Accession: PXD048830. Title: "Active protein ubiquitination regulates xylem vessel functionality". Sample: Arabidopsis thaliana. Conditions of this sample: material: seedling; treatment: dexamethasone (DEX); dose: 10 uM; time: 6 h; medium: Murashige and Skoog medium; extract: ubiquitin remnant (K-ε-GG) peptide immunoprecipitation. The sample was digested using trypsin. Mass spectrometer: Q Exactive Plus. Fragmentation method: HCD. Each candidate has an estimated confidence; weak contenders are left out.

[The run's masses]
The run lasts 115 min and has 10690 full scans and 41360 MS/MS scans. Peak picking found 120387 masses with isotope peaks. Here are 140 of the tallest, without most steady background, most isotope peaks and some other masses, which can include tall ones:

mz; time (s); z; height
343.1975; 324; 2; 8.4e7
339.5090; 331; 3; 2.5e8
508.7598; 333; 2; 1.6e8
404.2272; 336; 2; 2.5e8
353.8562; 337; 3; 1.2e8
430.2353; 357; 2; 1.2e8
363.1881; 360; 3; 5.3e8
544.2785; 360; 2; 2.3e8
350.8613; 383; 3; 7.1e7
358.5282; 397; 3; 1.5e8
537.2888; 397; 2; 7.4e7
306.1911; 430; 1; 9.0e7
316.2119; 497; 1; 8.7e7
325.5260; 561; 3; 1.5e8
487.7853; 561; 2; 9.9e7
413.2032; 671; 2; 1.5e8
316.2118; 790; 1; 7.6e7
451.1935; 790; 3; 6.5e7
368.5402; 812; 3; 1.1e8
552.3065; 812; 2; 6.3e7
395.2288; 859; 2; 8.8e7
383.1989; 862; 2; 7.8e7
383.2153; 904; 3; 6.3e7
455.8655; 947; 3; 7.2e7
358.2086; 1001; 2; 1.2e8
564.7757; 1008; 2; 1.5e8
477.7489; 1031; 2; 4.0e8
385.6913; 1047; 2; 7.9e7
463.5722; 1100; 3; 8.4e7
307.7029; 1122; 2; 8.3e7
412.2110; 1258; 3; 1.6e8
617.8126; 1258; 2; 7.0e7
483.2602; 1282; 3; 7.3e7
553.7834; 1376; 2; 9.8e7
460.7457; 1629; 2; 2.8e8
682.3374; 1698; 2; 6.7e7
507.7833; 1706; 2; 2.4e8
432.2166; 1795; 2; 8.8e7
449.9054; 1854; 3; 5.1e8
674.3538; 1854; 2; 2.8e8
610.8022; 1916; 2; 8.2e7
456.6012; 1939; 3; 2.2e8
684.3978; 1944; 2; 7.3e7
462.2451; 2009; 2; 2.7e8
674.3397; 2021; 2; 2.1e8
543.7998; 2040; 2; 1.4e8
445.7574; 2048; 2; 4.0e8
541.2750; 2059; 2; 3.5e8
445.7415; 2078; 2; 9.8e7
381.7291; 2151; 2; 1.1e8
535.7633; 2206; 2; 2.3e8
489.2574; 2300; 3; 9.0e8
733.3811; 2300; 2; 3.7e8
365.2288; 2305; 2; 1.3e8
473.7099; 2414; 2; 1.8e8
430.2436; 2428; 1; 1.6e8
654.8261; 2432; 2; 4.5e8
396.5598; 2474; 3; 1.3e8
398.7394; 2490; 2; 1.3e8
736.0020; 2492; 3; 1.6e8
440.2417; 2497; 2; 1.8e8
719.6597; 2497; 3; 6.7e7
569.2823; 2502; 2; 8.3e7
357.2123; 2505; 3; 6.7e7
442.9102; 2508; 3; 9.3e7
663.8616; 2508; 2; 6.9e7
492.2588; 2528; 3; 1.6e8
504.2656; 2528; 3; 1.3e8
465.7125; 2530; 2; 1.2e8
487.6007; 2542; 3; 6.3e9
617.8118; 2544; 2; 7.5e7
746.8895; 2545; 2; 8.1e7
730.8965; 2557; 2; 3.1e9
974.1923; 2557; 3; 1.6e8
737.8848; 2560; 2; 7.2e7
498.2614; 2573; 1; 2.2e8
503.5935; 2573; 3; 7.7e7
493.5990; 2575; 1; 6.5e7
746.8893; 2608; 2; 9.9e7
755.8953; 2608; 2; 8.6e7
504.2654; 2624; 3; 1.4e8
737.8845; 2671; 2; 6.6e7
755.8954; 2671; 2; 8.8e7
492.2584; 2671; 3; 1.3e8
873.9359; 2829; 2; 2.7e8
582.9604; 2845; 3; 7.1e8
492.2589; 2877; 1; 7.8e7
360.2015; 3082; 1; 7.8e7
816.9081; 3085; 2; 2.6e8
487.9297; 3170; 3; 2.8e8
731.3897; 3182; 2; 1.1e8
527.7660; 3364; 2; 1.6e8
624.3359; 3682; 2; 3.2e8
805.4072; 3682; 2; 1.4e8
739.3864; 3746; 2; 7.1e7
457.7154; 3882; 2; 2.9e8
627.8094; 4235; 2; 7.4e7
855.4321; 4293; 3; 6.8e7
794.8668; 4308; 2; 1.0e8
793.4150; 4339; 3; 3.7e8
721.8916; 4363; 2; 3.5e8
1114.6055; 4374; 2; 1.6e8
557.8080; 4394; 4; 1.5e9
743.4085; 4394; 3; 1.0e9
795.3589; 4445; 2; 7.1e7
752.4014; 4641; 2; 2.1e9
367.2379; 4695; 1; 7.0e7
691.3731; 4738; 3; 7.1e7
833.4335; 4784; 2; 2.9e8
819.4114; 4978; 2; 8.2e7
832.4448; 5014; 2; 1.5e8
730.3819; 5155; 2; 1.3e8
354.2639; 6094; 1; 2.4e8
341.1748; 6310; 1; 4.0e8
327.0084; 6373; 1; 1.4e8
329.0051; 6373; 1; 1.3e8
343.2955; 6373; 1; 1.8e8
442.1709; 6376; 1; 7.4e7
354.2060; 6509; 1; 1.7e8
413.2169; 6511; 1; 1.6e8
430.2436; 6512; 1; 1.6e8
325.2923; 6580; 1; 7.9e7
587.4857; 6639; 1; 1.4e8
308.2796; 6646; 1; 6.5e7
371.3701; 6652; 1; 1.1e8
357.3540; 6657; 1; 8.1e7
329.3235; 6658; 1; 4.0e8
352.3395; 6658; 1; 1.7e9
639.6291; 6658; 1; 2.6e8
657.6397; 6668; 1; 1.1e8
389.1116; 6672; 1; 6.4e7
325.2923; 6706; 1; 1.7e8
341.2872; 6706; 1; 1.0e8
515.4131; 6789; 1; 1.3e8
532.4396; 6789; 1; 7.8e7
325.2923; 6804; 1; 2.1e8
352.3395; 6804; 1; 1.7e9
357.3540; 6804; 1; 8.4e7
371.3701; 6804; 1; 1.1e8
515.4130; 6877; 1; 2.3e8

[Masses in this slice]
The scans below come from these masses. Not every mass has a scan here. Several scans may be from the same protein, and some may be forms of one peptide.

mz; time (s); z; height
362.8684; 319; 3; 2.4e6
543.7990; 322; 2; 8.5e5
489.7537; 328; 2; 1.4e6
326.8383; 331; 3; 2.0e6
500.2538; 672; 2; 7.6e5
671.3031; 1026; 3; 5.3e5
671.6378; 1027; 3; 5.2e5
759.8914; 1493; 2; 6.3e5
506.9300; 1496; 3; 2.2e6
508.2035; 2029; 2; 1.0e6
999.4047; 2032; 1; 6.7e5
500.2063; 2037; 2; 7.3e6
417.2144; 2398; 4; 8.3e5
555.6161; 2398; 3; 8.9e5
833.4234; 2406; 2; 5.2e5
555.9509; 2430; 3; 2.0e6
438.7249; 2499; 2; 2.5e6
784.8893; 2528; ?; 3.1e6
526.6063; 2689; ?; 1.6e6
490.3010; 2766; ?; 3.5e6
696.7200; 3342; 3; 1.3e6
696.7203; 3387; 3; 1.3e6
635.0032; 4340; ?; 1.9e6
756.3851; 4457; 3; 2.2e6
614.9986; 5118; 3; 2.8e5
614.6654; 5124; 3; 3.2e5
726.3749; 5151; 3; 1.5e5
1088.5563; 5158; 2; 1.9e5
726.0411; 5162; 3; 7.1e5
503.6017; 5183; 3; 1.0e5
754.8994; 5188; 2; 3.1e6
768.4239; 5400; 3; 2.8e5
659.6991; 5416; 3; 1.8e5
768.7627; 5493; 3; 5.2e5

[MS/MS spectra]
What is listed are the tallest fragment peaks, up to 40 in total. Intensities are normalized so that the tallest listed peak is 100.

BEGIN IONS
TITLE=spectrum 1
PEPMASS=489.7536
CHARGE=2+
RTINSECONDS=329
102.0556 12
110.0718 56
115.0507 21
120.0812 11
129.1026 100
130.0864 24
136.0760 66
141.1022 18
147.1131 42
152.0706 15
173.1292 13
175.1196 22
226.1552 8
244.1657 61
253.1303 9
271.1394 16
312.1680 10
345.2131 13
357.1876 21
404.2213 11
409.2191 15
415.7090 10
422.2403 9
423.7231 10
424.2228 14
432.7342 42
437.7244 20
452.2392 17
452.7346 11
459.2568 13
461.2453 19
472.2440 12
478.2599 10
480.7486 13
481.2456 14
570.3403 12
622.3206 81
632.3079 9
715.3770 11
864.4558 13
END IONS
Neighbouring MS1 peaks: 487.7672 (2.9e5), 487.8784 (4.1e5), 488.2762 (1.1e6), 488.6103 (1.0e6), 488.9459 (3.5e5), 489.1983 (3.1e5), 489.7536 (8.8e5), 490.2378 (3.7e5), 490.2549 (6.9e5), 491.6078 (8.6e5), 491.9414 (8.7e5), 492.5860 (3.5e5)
Fragment annotation:
- 129.10: y1-H2O
- 130.09: y1-NH3
- 136.08: immonium Y
- 147.11: y1
- 226.16: y2-H2O
- 244.17: y2
- 345.21: y3
- 357.19: b2
- 423.72: y6-H2O^2
- 424.22: y6-NH3^2
- 432.73: y6^2
- 459.26: y4
- 480.75: precursor-H2O^2
- 481.25: precursor-NH3^2
- 622.32: y5
- 864.46: y6
Suggested sequence: NK(gg)YNTPK, 99%

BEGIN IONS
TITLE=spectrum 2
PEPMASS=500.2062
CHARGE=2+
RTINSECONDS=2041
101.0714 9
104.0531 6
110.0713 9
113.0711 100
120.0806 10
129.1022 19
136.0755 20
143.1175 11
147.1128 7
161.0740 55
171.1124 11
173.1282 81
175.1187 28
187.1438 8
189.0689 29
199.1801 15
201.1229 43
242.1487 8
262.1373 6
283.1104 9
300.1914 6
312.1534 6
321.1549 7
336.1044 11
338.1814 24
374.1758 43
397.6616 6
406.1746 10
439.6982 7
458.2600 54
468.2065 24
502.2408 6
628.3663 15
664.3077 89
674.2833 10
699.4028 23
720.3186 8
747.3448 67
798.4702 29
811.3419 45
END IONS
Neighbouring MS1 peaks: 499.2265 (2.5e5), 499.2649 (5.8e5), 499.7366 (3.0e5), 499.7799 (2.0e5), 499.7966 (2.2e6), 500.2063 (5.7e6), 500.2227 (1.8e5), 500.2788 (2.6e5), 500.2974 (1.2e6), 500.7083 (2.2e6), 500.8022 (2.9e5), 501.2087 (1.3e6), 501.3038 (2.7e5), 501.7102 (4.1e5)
Fragment annotation:
- 104.05: immonium M
- 136.08: immonium Y
- 161.07: a2
- 175.12: y1
- 189.07: b2
- 321.15: y2-NH3
- 336.10: b3
- 338.18: y2
- 374.18: y5-CH4SO^2
- 397.66: y5-NH3^2
- 406.17: y5^2
- 468.21: precursor-CH4SO^2
- 664.31: y4
- 747.34: y5-CH4SO
- 811.34: y5
Suggested sequence: GMM(ox)YYYR, 95%

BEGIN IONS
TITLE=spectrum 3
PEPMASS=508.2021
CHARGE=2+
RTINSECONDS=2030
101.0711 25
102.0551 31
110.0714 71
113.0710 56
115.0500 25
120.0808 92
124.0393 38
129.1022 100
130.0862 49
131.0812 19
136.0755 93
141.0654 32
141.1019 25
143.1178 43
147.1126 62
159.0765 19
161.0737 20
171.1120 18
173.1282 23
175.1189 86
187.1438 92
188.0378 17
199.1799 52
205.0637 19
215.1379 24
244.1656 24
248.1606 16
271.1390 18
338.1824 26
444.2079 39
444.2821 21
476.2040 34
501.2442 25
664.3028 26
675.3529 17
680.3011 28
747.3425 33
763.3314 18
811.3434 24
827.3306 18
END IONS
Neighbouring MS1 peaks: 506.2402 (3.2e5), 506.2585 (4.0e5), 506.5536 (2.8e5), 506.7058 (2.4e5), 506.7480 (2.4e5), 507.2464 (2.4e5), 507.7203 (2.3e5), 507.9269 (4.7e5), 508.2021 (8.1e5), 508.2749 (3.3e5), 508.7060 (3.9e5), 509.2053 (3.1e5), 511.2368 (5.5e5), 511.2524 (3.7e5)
Against scan 2, the neutral mass is about 15.99 Da heavier. The peaks in common include scan 2's y1, y2, y4 and y5. Moved by the same mass: scan 2's b2 to 205.06.
Fragment annotation:
- 136.08: immonium Y
- 141.07: b2-CH4SO
- 175.12: y1
- 205.06: b2
- 338.18: y2
- 476.20: precursor-CH4SO^2
- 501.24: y3
- 664.30: y4
- 747.34: y5-CH4SO
- 811.34: y5
Suggested sequence: GM(ox)M(ox)YYYR, 99%

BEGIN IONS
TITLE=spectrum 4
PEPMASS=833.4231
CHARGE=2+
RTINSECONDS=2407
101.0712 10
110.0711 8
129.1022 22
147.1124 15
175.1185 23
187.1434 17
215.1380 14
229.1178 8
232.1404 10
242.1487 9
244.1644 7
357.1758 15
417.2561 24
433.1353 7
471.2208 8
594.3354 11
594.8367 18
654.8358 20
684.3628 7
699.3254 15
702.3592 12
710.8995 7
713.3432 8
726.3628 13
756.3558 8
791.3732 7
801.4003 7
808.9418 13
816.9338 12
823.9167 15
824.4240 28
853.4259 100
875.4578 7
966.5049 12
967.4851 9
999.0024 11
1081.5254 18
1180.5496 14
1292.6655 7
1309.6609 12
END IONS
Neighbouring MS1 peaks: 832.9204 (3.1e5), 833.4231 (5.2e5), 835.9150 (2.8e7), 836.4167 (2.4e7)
Fragment annotation:
- 101.07: a2
- 110.07: immonium H
- 175.12: y1
- 229.12: int. LD
- 242.15: b3
- 357.18: b4
- 417.26: y2
- 471.22: b6
- 654.84: y11^2
- 699.33: b8
- 823.92: precursor-H2O^2
- 824.42: precursor-H2O^2+i
- 853.43: y6
- 966.50: y7
- 1081.53: y8
Suggested sequence: GALDGGLDIPHSDK(gg)R selected as M+1, 99%

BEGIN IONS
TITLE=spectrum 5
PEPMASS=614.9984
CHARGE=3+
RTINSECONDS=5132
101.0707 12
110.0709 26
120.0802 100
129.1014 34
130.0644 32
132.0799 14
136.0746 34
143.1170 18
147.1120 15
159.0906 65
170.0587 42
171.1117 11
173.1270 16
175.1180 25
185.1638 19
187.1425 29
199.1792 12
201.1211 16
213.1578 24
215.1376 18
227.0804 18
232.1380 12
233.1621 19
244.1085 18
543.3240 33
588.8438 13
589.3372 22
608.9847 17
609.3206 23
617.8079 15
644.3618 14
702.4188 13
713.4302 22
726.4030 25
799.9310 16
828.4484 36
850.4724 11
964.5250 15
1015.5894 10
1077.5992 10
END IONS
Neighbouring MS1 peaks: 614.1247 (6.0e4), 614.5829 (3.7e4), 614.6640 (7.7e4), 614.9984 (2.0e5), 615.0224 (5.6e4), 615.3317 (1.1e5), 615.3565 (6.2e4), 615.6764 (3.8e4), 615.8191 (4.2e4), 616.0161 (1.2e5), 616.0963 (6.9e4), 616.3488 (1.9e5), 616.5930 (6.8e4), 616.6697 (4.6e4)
Fragment annotation:
- 101.07: immonium Q
- 110.07: immonium H
- 120.08: immonium F
- 143.12: int. GL-CO
- 159.09: immonium W
- 171.11: int. GL
- 175.12: y1
- 185.16: int. VI-CO
- 213.16: int. VI
- 244.11: b2
- 543.32: y5
- 588.84: y11^2
- 608.98: precursor-NH3^3
- 609.32: precursor-NH3^3+i
- 644.36: y12-NH3^2
- 713.43: y7
- 726.40: y13^2
- 799.93: y14^2
- 828.45: y15^2
- 850.47: y8
- 964.53: y9
- 1077.60: y10
Suggested sequence: WGFFQVINHGLPSALR selected as M+1, 99%

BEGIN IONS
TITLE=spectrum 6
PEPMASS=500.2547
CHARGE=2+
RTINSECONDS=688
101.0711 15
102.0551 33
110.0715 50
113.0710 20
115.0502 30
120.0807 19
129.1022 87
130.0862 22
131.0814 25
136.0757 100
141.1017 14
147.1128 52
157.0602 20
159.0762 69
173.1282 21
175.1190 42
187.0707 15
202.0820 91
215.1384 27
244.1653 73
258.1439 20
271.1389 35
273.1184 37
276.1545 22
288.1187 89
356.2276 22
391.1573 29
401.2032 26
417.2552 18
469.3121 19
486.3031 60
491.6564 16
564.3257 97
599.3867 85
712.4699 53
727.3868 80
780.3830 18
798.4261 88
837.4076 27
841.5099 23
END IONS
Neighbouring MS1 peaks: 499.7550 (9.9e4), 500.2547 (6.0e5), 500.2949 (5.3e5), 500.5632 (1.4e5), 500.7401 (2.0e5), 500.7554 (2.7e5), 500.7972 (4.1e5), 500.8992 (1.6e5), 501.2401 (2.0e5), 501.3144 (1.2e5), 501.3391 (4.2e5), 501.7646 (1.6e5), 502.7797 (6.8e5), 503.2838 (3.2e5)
Fragment annotation:
- 120.08: immonium F
- 136.08: immonium Y
- 175.12: y1
- 202.08: b2
- 273.12: b3
- 417.26: y2
- 564.33: y3
- 727.39: y4
- 798.43: y5
Suggested sequence: SNAYFK(gg)R, 99%

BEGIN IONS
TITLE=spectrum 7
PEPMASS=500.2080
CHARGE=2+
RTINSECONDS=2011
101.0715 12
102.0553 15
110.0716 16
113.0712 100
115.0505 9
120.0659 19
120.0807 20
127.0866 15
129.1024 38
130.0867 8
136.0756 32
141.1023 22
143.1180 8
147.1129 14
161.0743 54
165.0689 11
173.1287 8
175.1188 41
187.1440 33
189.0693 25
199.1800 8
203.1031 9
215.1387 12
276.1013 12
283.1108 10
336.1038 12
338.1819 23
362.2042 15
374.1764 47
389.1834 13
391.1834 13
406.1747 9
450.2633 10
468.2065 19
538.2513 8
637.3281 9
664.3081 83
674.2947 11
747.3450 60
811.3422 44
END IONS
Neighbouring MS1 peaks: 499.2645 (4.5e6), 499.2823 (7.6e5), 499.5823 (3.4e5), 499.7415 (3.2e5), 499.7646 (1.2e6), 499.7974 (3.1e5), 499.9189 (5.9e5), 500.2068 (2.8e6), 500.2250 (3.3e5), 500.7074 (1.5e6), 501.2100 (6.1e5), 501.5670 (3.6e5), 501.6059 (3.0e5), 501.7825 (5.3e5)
The same precursor as scan 2. Recurring here: that scan's b2, b3, y1, y2, y4, y5 and y5^2.
Fragment annotation:
- 136.08: immonium Y
- 161.07: a2
- 175.12: y1
- 189.07: b2
- 336.10: b3
- 338.18: y2
- 374.18: y5-CH4SO^2
- 406.17: y5^2
- 468.21: precursor-CH4SO^2
- 664.31: y4
- 747.35: y5-CH4SO
- 811.34: y5
Suggested sequence: GMM(ox)YYYR, 95%

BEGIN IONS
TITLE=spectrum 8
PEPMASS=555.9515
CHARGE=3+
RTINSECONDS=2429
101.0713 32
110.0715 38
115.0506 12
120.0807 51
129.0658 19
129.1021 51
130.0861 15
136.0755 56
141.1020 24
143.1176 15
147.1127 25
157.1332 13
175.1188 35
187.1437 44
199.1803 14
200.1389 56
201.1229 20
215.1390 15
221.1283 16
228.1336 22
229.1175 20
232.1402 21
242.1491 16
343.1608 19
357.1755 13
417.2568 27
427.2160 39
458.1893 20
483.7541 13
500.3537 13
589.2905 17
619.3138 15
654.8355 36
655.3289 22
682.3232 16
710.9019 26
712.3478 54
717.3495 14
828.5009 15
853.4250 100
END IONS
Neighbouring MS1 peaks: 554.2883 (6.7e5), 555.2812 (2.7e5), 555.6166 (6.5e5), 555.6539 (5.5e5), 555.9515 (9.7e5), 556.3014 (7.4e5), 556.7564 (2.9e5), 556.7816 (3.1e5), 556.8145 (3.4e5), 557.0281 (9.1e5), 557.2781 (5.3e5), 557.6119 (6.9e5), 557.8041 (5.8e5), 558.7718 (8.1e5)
Fragment annotation:
- 101.07: a2
- 110.07: immonium H
- 115.05: int. GG
- 129.07: b2
- 175.12: y1
- 201.12: int. LD-CO
- 228.13: int. GGL
- 229.12: int. LD
- 242.15: b3
- 343.16: int. LDGG
- 357.18: b4
- 417.26: y2
- 427.22: y6^2
- 483.75: y7^2
- 619.31: y4
- 654.84: y11^2
- 712.35: y12^2
- 853.43: y6
Suggested sequence: GALDGGLDIPHSDK(gg)R selected as M+1, 99%

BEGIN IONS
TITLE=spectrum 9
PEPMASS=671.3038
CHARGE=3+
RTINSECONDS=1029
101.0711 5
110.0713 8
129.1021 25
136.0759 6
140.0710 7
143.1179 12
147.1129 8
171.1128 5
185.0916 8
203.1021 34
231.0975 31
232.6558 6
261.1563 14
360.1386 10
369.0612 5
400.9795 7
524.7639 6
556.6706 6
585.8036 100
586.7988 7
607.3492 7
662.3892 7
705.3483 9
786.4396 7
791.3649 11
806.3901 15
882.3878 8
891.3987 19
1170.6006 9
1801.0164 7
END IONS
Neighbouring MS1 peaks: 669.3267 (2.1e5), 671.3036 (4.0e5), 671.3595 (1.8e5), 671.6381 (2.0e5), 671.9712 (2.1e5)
Fragment annotation:
- 129.10: y1-H2O
- 147.11: y1
- 203.10: a2
- 231.10: b2
- 261.16: y2
- 360.14: b3
- 524.76: y8^2
- 705.35: y6
- 791.36: y13^2
- 806.39: y7
- 882.39: y15-H2O^2
- 891.40: y15^2
Suggested sequence: TEEATTDESK(gg)TSEEVNK, 99%

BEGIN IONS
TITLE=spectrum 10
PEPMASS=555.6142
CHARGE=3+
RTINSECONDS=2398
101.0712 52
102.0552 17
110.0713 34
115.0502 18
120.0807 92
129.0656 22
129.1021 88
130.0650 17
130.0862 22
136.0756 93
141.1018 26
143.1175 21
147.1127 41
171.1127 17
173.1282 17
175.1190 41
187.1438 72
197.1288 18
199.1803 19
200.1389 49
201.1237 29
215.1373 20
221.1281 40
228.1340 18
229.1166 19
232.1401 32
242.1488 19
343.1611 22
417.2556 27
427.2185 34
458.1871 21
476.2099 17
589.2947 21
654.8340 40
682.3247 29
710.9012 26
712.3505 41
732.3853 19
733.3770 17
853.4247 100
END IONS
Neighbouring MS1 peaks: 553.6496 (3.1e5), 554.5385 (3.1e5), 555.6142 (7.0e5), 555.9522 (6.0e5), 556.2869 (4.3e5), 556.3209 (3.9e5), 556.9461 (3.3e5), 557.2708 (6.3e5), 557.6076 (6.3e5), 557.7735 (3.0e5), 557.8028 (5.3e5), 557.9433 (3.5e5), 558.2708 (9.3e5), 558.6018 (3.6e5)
Fragment annotation:
- 101.07: a2
- 110.07: immonium H
- 129.07: b2
- 175.12: y1
- 228.13: int. GGL
- 242.15: b3
- 343.16: int. LDGG
- 417.26: y2
- 427.22: y6^2
- 589.29: y9-NH3^2
- 654.83: y11^2
- 712.35: y12^2
- 853.42: y6
Suggested sequence: GALDGGLDIPHSDK(gg)R, 90%

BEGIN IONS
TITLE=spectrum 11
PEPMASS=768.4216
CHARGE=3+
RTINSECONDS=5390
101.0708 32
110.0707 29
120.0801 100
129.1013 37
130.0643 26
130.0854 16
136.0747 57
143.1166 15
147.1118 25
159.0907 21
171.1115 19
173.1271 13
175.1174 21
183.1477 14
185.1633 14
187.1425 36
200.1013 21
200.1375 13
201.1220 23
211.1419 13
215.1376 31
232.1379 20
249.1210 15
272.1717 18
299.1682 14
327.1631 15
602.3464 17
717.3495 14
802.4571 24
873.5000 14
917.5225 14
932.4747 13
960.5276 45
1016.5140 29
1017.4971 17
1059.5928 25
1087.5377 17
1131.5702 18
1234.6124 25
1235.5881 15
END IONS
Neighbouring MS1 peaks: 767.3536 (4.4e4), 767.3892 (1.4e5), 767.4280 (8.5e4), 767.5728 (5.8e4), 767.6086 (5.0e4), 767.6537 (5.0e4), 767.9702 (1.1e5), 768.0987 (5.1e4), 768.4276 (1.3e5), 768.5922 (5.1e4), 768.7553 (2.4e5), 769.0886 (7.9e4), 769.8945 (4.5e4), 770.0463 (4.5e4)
Fragment annotation:
- 101.07: immonium Q
- 120.08: immonium F
- 129.10: y1-H2O
- 130.09: y1-NH3
- 147.11: y1
- 249.12: b2
- 299.17: int. VAQ
- 602.35: y6
- 802.46: y8
- 873.50: y9
- 932.47: b7
- 960.53: y10
- 1059.59: y11
- 1131.57: b9
Suggested sequence: FTNK(gg)DIVAQIVSASIAGDIVK, 90%

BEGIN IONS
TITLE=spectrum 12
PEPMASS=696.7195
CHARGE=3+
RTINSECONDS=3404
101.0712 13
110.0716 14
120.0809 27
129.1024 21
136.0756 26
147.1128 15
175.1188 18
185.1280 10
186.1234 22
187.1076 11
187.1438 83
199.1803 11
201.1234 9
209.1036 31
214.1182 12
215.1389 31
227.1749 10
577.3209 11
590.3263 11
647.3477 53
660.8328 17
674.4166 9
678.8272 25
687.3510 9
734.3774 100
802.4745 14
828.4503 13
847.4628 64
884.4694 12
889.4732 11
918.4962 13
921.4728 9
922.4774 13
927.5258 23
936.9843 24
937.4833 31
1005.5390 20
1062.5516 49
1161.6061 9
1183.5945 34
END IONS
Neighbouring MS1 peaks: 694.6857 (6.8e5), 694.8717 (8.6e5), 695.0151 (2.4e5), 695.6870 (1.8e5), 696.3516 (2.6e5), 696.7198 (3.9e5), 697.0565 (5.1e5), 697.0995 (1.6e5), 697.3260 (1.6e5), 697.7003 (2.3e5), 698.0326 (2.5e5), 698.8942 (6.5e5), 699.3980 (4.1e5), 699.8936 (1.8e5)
Fragment annotation:
- 101.07: immonium Q
- 175.12: y1
- 185.13: b2
- 187.11: int. SV
- 187.14: int. TI-CO
- 201.12: int. IS
- 215.14: int. TI
- 577.32: b11-NH3^2
- 590.33: y5
- 647.35: y6
- 734.38: y7
- 828.45: b7
- 847.46: y8
- 918.50: y9
- 927.53: b8
- 1005.54: y10
- 1062.55: y11
Suggested sequence: LAK(gg)QSVSVVGSAISGNTISR, 99%

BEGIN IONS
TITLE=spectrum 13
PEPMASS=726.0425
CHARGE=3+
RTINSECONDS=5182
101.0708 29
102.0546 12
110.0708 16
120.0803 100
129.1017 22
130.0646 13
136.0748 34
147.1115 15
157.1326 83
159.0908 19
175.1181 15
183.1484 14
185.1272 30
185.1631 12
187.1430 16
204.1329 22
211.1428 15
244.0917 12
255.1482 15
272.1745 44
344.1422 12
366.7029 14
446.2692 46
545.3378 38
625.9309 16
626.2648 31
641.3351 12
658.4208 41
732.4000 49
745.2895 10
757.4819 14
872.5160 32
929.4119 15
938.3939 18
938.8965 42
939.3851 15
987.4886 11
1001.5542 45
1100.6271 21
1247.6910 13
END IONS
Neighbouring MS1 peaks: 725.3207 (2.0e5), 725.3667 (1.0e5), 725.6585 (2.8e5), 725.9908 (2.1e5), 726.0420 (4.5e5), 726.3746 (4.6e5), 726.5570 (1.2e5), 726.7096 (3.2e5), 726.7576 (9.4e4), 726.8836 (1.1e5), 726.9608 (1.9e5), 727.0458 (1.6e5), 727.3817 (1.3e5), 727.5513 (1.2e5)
Fragment annotation:
- 101.07: immonium Q
- 102.05: immonium E
- 120.08: immonium F
- 129.10: y1-H2O
- 147.11: y1
- 157.13: a2
- 185.13: b2
- 204.13: y2
- 244.09: int. QD
- 344.14: int. VED
- 446.27: y3
- 545.34: y4
- 658.42: y5
- 757.48: y6
- 872.52: y7
- 929.41: b9
- 987.49: y17-H2O^2
- 1001.55: y8
- 1100.63: y9
- 1247.69: y10
Suggested sequence: AIQDTDVDAFVEDVLVK(gg)GK, 99%

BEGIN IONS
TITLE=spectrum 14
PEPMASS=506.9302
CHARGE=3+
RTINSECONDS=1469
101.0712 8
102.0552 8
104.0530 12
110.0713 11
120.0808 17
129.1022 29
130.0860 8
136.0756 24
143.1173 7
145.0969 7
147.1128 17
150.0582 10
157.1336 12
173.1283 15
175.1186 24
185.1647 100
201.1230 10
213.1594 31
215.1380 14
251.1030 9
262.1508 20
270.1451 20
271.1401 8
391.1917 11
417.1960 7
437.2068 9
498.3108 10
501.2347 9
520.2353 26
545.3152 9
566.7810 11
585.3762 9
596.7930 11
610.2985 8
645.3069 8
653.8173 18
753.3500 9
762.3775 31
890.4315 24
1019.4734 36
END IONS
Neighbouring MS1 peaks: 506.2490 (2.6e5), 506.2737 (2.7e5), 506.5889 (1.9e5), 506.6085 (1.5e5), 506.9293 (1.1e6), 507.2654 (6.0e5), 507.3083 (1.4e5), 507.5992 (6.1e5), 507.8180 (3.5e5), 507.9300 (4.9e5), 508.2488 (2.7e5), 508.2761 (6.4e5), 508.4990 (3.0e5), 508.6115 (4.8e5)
Fragment annotation:
- 101.07: immonium Q
- 102.06: immonium E
- 173.13: int. SI-CO
- 175.12: y1
- 185.16: a2
- 201.12: int. SI
- 213.16: b2
- 262.15: y2
- 391.19: y3
- 417.20: int. SSIE
- 437.21: y6-NH3^2
- 501.23: y7-H2O^2
- 520.24: y4
- 566.78: y8^2
- 610.30: y9^2
- 645.31: y10-NH3^2
- 653.82: y10^2
- 762.38: y5
- 890.43: y6
- 1019.47: y7
Suggested sequence: IVSSIEQK(gg)EESR, 99%

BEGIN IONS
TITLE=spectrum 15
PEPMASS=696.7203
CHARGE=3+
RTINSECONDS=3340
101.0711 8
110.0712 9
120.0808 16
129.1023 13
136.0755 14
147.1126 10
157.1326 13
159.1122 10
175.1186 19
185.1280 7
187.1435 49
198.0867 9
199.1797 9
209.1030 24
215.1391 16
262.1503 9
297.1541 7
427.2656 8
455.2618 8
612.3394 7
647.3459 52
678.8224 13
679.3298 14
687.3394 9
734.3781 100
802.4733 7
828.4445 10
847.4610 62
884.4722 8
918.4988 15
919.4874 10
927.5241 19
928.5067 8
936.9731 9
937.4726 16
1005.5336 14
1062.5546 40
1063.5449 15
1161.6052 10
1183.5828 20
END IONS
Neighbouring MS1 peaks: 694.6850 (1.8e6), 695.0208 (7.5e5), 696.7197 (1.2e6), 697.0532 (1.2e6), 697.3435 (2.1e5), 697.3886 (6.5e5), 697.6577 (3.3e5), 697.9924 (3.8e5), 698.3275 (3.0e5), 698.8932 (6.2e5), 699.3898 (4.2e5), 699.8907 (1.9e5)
The same precursor as scan 12. Shared peaks include that scan's b8, y1, y6, y7, y8, y9, y10 and y11.
Fragment annotation:
- 101.07: immonium Q
- 157.13: a2
- 175.12: y1
- 185.13: b2
- 187.14: int. TI-CO
- 215.14: int. TI
- 262.15: y2
- 427.27: b3
- 455.26: b8-H2O^2
- 612.34: b12-H2O^2
- 647.35: y6
- 734.38: y7
- 847.46: y8
- 918.50: y9
- 927.52: b8
- 1005.53: y10
- 1062.55: y11
Suggested sequence: LAK(gg)QSVSVVGSAISGNTISR, 99%

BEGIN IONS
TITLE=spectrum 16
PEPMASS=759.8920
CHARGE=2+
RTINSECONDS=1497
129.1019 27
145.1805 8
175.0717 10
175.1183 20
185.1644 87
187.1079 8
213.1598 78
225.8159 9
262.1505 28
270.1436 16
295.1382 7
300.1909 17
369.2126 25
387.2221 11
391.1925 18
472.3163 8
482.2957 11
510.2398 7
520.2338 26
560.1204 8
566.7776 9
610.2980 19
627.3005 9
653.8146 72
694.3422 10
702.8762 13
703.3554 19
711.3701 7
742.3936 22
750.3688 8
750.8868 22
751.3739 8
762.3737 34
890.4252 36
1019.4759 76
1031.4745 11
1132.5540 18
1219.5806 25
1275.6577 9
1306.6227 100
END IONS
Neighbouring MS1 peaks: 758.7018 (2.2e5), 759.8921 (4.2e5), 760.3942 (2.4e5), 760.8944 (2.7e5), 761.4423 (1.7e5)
The same neutral mass as scan 14, at another charge and at about the same time. The peaks in common include scan 14's y3, y4, y5, y6, y7, y8^2, y9^2 and y10^2.
Fragment annotation:
- 175.07: int. SS
- 175.12: y1
- 185.16: a2
- 187.11: int. VS
- 213.16: b2
- 262.15: y2
- 300.19: b3
- 369.21: b4-H2O
- 387.22: b4
- 391.19: y3
- 482.30: b5-H2O
- 510.24: y7^2
- 520.23: y4
- 566.78: y8^2
- 610.30: y9^2
- 653.81: y10^2
- 694.34: y11-H2O^2
- 703.36: y11^2
- 750.89: precursor-H2O^2
- 751.37: precursor-NH3^2
- 762.37: y5
- 890.43: y6
- 1019.48: y7
- 1132.55: y8
- 1219.58: y9
- 1306.62: y10
Suggested sequence: IVSSIEQK(gg)EESR, 99%

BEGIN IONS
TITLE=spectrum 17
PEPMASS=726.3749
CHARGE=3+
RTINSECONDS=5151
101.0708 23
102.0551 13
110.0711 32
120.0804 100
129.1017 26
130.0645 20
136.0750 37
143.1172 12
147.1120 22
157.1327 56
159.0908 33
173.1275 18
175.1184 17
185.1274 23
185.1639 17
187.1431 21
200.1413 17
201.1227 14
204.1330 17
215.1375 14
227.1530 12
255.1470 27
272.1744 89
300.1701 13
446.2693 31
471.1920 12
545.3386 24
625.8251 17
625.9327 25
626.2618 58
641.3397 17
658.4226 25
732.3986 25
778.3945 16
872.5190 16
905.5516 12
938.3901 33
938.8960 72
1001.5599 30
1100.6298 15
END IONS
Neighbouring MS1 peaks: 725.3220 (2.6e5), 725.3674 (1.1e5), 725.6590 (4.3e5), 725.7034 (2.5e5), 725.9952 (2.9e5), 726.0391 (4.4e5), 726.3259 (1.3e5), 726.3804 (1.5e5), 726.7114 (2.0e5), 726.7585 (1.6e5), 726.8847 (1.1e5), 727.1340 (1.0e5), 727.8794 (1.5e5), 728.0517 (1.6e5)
Fragment annotation:
- 101.07: immonium Q
- 102.06: immonium E
- 120.08: immonium F
- 129.10: y1-H2O
- 147.11: y1
- 157.13: a2
- 185.13: b2
- 204.13: y2
- 446.27: y3
- 545.34: y4
- 658.42: y5
- 872.52: y7
- 1001.56: y8
- 1100.63: y9
Suggested sequence: AIQDTDVDAFVEDVLVK(gg)GK selected as M+1, 95%

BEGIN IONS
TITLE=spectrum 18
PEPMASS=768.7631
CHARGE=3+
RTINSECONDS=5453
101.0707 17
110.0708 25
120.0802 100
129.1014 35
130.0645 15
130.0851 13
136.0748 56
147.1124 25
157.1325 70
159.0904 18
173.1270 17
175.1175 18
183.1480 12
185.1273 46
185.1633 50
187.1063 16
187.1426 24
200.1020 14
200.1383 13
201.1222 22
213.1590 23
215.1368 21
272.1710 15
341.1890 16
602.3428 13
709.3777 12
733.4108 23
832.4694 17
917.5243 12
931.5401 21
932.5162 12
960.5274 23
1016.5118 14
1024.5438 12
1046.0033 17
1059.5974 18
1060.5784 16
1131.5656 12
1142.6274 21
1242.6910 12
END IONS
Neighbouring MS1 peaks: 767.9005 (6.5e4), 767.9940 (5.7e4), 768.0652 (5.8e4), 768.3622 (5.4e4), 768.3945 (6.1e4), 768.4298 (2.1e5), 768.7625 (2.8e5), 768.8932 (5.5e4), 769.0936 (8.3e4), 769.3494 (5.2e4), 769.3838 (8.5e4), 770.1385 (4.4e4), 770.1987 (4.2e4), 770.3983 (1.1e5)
Fragment annotation:
- 101.07: immonium Q
- 120.08: immonium F
- 129.10: y1-H2O
- 130.09: y1-NH3
- 147.11: y1
- 602.34: y6
- 960.53: y10
- 1059.60: y11
- 1131.57: b9
Suggested sequence: FTNK(gg)DIVAQIVSASIAGDIVK selected as M+1, 85%

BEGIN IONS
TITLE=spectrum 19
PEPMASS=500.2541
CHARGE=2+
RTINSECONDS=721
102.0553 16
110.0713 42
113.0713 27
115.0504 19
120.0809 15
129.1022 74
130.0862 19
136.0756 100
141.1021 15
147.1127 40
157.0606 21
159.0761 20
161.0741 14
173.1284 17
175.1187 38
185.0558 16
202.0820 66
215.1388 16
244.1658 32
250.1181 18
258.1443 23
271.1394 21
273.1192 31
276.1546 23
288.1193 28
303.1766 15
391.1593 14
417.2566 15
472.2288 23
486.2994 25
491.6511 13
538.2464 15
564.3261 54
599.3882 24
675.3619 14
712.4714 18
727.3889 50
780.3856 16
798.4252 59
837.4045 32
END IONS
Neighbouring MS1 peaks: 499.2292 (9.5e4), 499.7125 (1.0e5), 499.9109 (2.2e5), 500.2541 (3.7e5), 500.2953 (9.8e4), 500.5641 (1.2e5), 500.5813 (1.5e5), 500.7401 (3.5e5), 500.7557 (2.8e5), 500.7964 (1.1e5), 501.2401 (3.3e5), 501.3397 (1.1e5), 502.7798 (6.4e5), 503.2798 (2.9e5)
Same precursor as scan 6. The peaks in common include that scan's b2, b3, y1, y2, y3, y4 and y5.
Fragment annotation:
- 120.08: immonium F
- 136.08: immonium Y
- 175.12: y1
- 185.06: b2-NH3
- 202.08: b2
- 273.12: b3
- 417.26: y2
- 564.33: y3
- 727.39: y4
- 798.43: y5
Suggested sequence: SNAYFK(gg)R, 99%

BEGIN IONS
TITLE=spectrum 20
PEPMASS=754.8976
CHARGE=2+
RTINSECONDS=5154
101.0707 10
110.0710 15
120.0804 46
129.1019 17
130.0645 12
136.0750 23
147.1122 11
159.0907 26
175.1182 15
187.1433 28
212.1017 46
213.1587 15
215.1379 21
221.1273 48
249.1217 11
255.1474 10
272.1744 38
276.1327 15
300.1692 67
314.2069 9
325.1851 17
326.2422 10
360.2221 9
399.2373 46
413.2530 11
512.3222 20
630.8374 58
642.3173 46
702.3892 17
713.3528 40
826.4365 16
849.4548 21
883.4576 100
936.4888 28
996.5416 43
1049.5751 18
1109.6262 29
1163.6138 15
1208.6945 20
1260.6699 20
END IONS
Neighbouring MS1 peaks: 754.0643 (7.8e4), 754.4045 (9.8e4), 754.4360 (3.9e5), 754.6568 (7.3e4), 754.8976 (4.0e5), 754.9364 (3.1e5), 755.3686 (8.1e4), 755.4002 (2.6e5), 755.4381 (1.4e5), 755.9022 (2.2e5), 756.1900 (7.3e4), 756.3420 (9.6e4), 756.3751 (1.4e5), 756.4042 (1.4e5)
Fragment annotation:
- 120.08: immonium F
- 129.10: y1-H2O
- 147.11: y1
- 159.09: immonium W
- 221.13: a2
- 249.12: b2
- 325.19: int. PNL
- 360.22: y3
- 630.84: y11^2
- 642.32: b6-H2O
- 702.39: y6
- 849.45: y7
- 936.49: y8
- 1049.58: y9
- 1163.61: y10
- 1260.67: y11
Suggested sequence: TFPNLSFGWVNVK, 99%
Probable co-eluting peptide: WLVLIGIAPGSPER (2+), giving y1 175.12, b2 300.17, b3 399.24, b4 512.32, y7 713.35, y8 826.44, y9 883.46, y10 996.54, y11 1109.63, y12 1208.69

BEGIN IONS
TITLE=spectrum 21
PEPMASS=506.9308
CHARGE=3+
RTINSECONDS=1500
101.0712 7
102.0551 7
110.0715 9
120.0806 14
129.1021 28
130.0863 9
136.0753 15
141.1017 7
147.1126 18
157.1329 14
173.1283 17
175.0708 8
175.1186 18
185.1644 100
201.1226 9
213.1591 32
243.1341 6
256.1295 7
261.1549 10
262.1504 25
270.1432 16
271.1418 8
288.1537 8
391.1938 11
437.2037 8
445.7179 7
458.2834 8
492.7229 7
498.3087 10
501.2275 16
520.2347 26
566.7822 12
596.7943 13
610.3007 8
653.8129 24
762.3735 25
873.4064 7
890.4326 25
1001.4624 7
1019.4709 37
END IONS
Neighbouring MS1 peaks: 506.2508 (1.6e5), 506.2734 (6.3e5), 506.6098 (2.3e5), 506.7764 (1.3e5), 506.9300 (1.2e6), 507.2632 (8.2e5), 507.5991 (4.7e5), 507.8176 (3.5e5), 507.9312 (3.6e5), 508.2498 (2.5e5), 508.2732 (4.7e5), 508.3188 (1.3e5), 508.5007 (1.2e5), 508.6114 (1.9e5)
Same neutral mass as scan 16, in a different charge state and at about the same time. Recurring here: scan 16's y3, y4, y5, y6, y7, y8^2, y9^2 and y10^2.
Fragment annotation:
- 101.07: immonium Q
- 102.06: immonium E
- 173.13: int. SI-CO
- 175.07: int. SS
- 175.12: y1
- 185.16: a2
- 201.12: int. SI
- 213.16: b2
- 243.13: int. IE
- 262.15: y2
- 270.14: int. SSI-H2O
- 288.15: int. SSI
- 391.19: y3
- 437.20: y6-NH3^2
- 445.72: y6^2
- 501.23: int. K(gg)EE
- 520.23: y4
- 566.78: y8^2
- 610.30: y9^2
- 653.81: y10^2
- 762.37: y5
- 873.41: y6-NH3
- 890.43: y6
- 1001.46: y7-H2O
- 1019.47: y7
Suggested sequence: IVSSIEQK(gg)EESR, 99%

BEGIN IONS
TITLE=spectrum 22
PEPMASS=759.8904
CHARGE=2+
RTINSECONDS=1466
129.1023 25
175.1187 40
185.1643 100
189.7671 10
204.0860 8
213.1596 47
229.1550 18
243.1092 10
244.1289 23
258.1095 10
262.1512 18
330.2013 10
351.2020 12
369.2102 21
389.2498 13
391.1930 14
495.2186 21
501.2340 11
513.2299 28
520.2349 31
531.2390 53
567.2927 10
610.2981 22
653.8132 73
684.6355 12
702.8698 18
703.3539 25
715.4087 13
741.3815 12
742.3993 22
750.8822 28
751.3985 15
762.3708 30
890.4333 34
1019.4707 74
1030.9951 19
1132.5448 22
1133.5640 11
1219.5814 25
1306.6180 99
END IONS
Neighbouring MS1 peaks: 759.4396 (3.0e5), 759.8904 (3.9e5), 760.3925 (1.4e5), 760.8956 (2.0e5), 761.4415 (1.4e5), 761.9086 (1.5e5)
Same neutral mass as scan 14, at another charge and at about the same time. The peaks in common include that scan's y2, y3, y4, y5, y6, y7, y9^2 and y10^2.
Fragment annotation:
- 175.12: y1
- 185.16: a2
- 213.16: b2
- 258.11: int. EQ
- 262.15: y2
- 369.21: b4-H2O
- 391.19: y3
- 501.23: y7-H2O^2
- 520.23: y4
- 610.30: y9^2
- 653.81: y10^2
- 703.35: y11^2
- 750.88: precursor-H2O^2
- 762.37: y5
- 890.43: y6
- 1019.47: y7
- 1132.54: y8
- 1219.58: y9
- 1306.62: y10
Suggested sequence: IVSSIEQK(gg)EESR, 99%

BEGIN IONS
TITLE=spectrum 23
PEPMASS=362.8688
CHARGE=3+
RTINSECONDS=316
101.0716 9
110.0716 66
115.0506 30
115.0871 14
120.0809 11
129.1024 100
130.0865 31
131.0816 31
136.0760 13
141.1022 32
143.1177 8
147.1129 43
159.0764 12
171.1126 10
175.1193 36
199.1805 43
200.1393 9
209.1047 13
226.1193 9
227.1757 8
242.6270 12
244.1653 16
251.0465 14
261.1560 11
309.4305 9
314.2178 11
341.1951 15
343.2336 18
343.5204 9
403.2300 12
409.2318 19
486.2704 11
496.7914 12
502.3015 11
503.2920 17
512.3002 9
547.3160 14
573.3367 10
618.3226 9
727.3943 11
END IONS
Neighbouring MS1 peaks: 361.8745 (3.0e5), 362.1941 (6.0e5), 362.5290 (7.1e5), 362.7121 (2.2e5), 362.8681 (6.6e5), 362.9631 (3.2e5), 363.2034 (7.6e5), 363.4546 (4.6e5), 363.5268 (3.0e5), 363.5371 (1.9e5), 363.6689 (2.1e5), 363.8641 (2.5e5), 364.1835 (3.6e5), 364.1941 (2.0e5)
Fragment annotation:
- 101.07: immonium Q
- 129.10: y1-H2O
- 130.09: y1-NH3
- 131.08: y2^2
- 147.11: y1
- 199.18: a2
- 227.18: b2
- 261.16: y2
- 486.27: y3-NH3
- 503.29: y3
- 618.32: y4
Suggested sequence: LINQDK(gg)NK, 99%

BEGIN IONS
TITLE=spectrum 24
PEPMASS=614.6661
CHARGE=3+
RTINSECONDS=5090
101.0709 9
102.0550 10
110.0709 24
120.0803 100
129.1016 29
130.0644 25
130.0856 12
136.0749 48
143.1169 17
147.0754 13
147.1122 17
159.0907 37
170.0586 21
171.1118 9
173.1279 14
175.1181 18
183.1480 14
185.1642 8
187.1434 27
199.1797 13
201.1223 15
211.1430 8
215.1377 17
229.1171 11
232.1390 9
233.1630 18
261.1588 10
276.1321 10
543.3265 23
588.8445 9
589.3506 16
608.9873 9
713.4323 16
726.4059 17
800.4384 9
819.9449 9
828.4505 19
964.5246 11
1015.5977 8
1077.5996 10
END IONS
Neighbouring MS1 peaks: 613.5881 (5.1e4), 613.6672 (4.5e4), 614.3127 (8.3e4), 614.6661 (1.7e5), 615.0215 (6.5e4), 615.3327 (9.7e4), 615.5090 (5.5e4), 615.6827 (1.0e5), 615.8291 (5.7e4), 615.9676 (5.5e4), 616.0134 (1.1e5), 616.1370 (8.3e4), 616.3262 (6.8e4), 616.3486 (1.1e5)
Fragment annotation:
- 101.07: immonium Q
- 110.07: immonium H
- 120.08: immonium F
- 143.12: int. GL-CO
- 159.09: immonium W
- 171.11: int. GL
- 175.12: y1
- 183.15: int. LP-CO
- 211.14: int. LP
- 276.13: int. FQ
- 543.33: y5
- 588.84: y11^2
- 608.99: precursor-NH3^3
- 713.43: y7
- 726.41: y13^2
- 819.94: y15-NH3^2
- 828.45: y15^2
- 964.52: y9
- 1077.60: y10
Suggested sequence: WGFFQVINHGLPSALR, 99%

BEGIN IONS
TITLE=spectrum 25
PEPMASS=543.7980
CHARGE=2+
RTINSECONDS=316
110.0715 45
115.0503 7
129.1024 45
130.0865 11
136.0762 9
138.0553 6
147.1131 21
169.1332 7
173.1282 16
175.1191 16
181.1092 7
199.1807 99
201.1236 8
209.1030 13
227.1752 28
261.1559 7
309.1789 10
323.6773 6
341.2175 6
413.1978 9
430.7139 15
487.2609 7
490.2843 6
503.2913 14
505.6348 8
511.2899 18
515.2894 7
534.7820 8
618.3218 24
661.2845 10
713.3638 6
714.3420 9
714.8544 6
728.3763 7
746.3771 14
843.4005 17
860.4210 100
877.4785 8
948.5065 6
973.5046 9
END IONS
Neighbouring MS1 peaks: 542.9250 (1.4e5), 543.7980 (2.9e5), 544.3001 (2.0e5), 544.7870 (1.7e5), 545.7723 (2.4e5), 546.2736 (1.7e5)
The same neutral mass as scan 23, at another charge and at about the same time. Recurring here: scan 23's b2, y1, y2, y3 and y4.
Fragment annotation:
- 129.10: y1-H2O
- 130.09: y1-NH3
- 147.11: y1
- 199.18: a2
- 227.18: b2
- 261.16: y2
- 341.22: b3
- 430.71: y6^2
- 487.26: y7^2
- 503.29: y3
- 618.32: y4
- 746.38: y5
- 843.40: y6-NH3
- 860.42: y6
- 973.50: y7
Suggested sequence: LINQDK(gg)NK, 99%

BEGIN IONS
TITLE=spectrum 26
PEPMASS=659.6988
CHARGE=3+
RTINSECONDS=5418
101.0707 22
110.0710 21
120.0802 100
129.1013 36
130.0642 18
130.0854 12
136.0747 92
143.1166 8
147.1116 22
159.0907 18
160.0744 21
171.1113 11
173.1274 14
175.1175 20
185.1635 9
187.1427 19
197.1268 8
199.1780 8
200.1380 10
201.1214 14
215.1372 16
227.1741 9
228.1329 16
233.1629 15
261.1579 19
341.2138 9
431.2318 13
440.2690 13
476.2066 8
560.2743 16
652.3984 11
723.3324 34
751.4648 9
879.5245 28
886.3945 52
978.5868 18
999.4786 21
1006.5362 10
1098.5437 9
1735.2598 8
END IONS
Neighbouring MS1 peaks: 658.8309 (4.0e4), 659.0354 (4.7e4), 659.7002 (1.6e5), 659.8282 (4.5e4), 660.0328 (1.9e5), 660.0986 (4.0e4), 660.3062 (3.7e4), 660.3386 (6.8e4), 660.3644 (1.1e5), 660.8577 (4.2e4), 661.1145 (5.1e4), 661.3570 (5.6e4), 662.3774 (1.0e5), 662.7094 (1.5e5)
Fragment annotation:
- 101.07: immonium Q
- 136.07: immonium Y
- 175.12: y1
- 341.21: int. IVQ
- 431.23: y3
- 560.27: y4
- 652.40: b6
- 723.33: y5
- 751.46: b7
- 879.52: b8
- 886.39: y6
- 978.59: b9
- 999.48: y7
- 1098.54: y8
Suggested sequence: LPVQTIVQVLYYEQQR, 99%

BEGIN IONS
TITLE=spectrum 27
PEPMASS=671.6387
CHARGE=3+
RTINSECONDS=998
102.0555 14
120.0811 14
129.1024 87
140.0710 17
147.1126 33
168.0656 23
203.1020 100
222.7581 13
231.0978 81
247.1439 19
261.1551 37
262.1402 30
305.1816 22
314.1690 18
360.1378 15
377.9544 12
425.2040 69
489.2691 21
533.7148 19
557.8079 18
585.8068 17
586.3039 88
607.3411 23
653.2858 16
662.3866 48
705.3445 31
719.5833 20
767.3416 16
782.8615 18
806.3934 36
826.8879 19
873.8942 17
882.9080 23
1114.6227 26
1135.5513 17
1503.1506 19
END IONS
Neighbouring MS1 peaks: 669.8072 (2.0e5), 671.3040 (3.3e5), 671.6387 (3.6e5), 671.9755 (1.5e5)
Fragment annotation:
- 102.06: immonium E
- 129.10: y1-H2O
- 147.11: y1
- 203.10: a2
- 231.10: b2
- 261.16: y2
- 360.14: b3
- 489.27: y4
- 705.34: y6
- 782.86: y13-NH3^2
- 806.39: y7
- 826.89: y14^2
- 882.91: y15-NH3^2
- 1135.55: y9
Suggested sequence: TEEATTDESK(gg)TSEEVNK selected as M+1, 99%

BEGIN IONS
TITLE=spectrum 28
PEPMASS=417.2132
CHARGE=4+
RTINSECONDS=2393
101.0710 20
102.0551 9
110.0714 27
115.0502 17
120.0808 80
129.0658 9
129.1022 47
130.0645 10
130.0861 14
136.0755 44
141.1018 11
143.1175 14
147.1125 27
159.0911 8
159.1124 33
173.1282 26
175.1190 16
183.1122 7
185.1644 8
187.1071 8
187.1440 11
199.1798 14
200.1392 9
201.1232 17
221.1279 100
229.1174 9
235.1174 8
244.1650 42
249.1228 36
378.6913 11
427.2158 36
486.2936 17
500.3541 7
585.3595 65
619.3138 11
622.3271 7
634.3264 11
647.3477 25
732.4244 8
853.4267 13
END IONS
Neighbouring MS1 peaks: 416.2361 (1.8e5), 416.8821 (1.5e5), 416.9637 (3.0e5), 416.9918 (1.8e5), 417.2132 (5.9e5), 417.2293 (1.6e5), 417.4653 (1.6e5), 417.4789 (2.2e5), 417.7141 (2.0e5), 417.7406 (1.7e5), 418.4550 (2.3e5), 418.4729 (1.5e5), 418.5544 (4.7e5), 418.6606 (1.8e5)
Fragment annotation:
- 101.07: a2
- 110.07: immonium H
- 129.07: b2
- 175.12: y1
- 378.69: y5^2
- 427.22: y6^2
- 619.31: y4
- 853.43: y6
Suggested sequence: GALDGGLDIPHSDK(gg)R selected as M+1, 70%

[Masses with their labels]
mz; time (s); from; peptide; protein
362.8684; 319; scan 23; LINQDK(gg)NK; RPL5A (or a close relative)
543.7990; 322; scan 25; LINQDK(gg)NK; RPL5A (or a close relative)
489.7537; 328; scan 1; NK(gg)YNTPK; RPL5A (or a close relative)
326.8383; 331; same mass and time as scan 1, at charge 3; NK(gg)YNTPK; RPL5A (or a close relative)
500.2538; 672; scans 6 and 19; SNAYFK(gg)R; RPL5A (or a close relative)
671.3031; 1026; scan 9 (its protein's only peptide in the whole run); TEEATTDESK(gg)TSEEVNK; SPP (rests on one peptide)
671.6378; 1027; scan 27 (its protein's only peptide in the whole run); TEEATTDESK(gg)TSEEVNK selected as M+1; SPP (rests on one peptide)
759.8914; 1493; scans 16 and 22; IVSSIEQK(gg)EESR; GRF6 (or a close relative)
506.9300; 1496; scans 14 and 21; IVSSIEQK(gg)EESR; GRF6 (or a close relative)
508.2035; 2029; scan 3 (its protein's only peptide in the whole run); GM(ox)M(ox)YYYR; CALS12 (rests on one peptide)
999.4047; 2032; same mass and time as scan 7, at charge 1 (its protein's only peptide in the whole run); GMM(ox)YYYR; CALS12 (rests on one peptide)
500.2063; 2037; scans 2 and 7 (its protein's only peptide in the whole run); GMM(ox)YYYR; CALS12 (rests on one peptide)
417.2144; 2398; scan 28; GALDGGLDIPHSDK(gg)R selected as M+1 (uncertain); RPL5A (or a close relative), if the peptide is right
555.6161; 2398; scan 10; GALDGGLDIPHSDK(gg)R; RPL5A (or a close relative)
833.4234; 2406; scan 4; GALDGGLDIPHSDK(gg)R selected as M+1; RPL5A (or a close relative)
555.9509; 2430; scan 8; GALDGGLDIPHSDK(gg)R selected as M+1; RPL5A (or a close relative)
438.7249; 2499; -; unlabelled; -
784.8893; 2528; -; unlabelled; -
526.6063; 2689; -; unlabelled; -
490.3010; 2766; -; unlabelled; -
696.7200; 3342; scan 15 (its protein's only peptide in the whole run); LAK(gg)QSVSVVGSAISGNTISR; MQK4.29 (rests on one peptide)
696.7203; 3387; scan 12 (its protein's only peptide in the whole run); LAK(gg)QSVSVVGSAISGNTISR; MQK4.29 (rests on one peptide)
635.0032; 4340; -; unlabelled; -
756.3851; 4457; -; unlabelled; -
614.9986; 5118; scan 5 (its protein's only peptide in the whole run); WGFFQVINHGLPSALR selected as M+1; 2-oxoglutarate (2OG) and Fe(II)-dependent oxygenase superfamily protein (Q9LJ66) (rests on one peptide)
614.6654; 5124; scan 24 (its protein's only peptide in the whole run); WGFFQVINHGLPSALR; 2-oxoglutarate (2OG) and Fe(II)-dependent oxygenase superfamily protein (Q9LJ66) (rests on one peptide)
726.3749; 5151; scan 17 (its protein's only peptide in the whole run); AIQDTDVDAFVEDVLVK(gg)GK selected as M+1; Sucrase/ferredoxin-like family protein (F4IWK4) (rests on one peptide)
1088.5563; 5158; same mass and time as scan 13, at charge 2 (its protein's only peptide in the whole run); AIQDTDVDAFVEDVLVK(gg)GK; Sucrase/ferredoxin-like family protein (F4IWK4) (rests on one peptide)
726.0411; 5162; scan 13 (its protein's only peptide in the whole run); AIQDTDVDAFVEDVLVK(gg)GK; Sucrase/ferredoxin-like family protein (F4IWK4) (rests on one peptide)
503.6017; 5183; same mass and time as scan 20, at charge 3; TFPNLSFGWVNVK; At5g19440 (Q29Q34)
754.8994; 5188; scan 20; TFPNLSFGWVNVK; At5g19440 (Q29Q34)
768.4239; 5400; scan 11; FTNK(gg)DIVAQIVSASIAGDIVK; RPL5A (or a close relative)
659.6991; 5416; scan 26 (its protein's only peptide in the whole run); LPVQTIVQVLYYEQQR; SR1IP1 (rests on one peptide)
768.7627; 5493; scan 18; FTNK(gg)DIVAQIVSASIAGDIVK selected as M+1; RPL5A (or a close relative)

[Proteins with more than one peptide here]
- Scans 1, 4, 6, 8, 10, 11, 18, 19, 23 and 25: 5 peptides of Large ribosomal subunit protein uL18z (RPL5A, Q8LBI1). These scans cover residues 9-15, 36-48, 55-75 and 164-178 of its 301 residues. Each could also come from a close relative. Scan 28 may belong here too.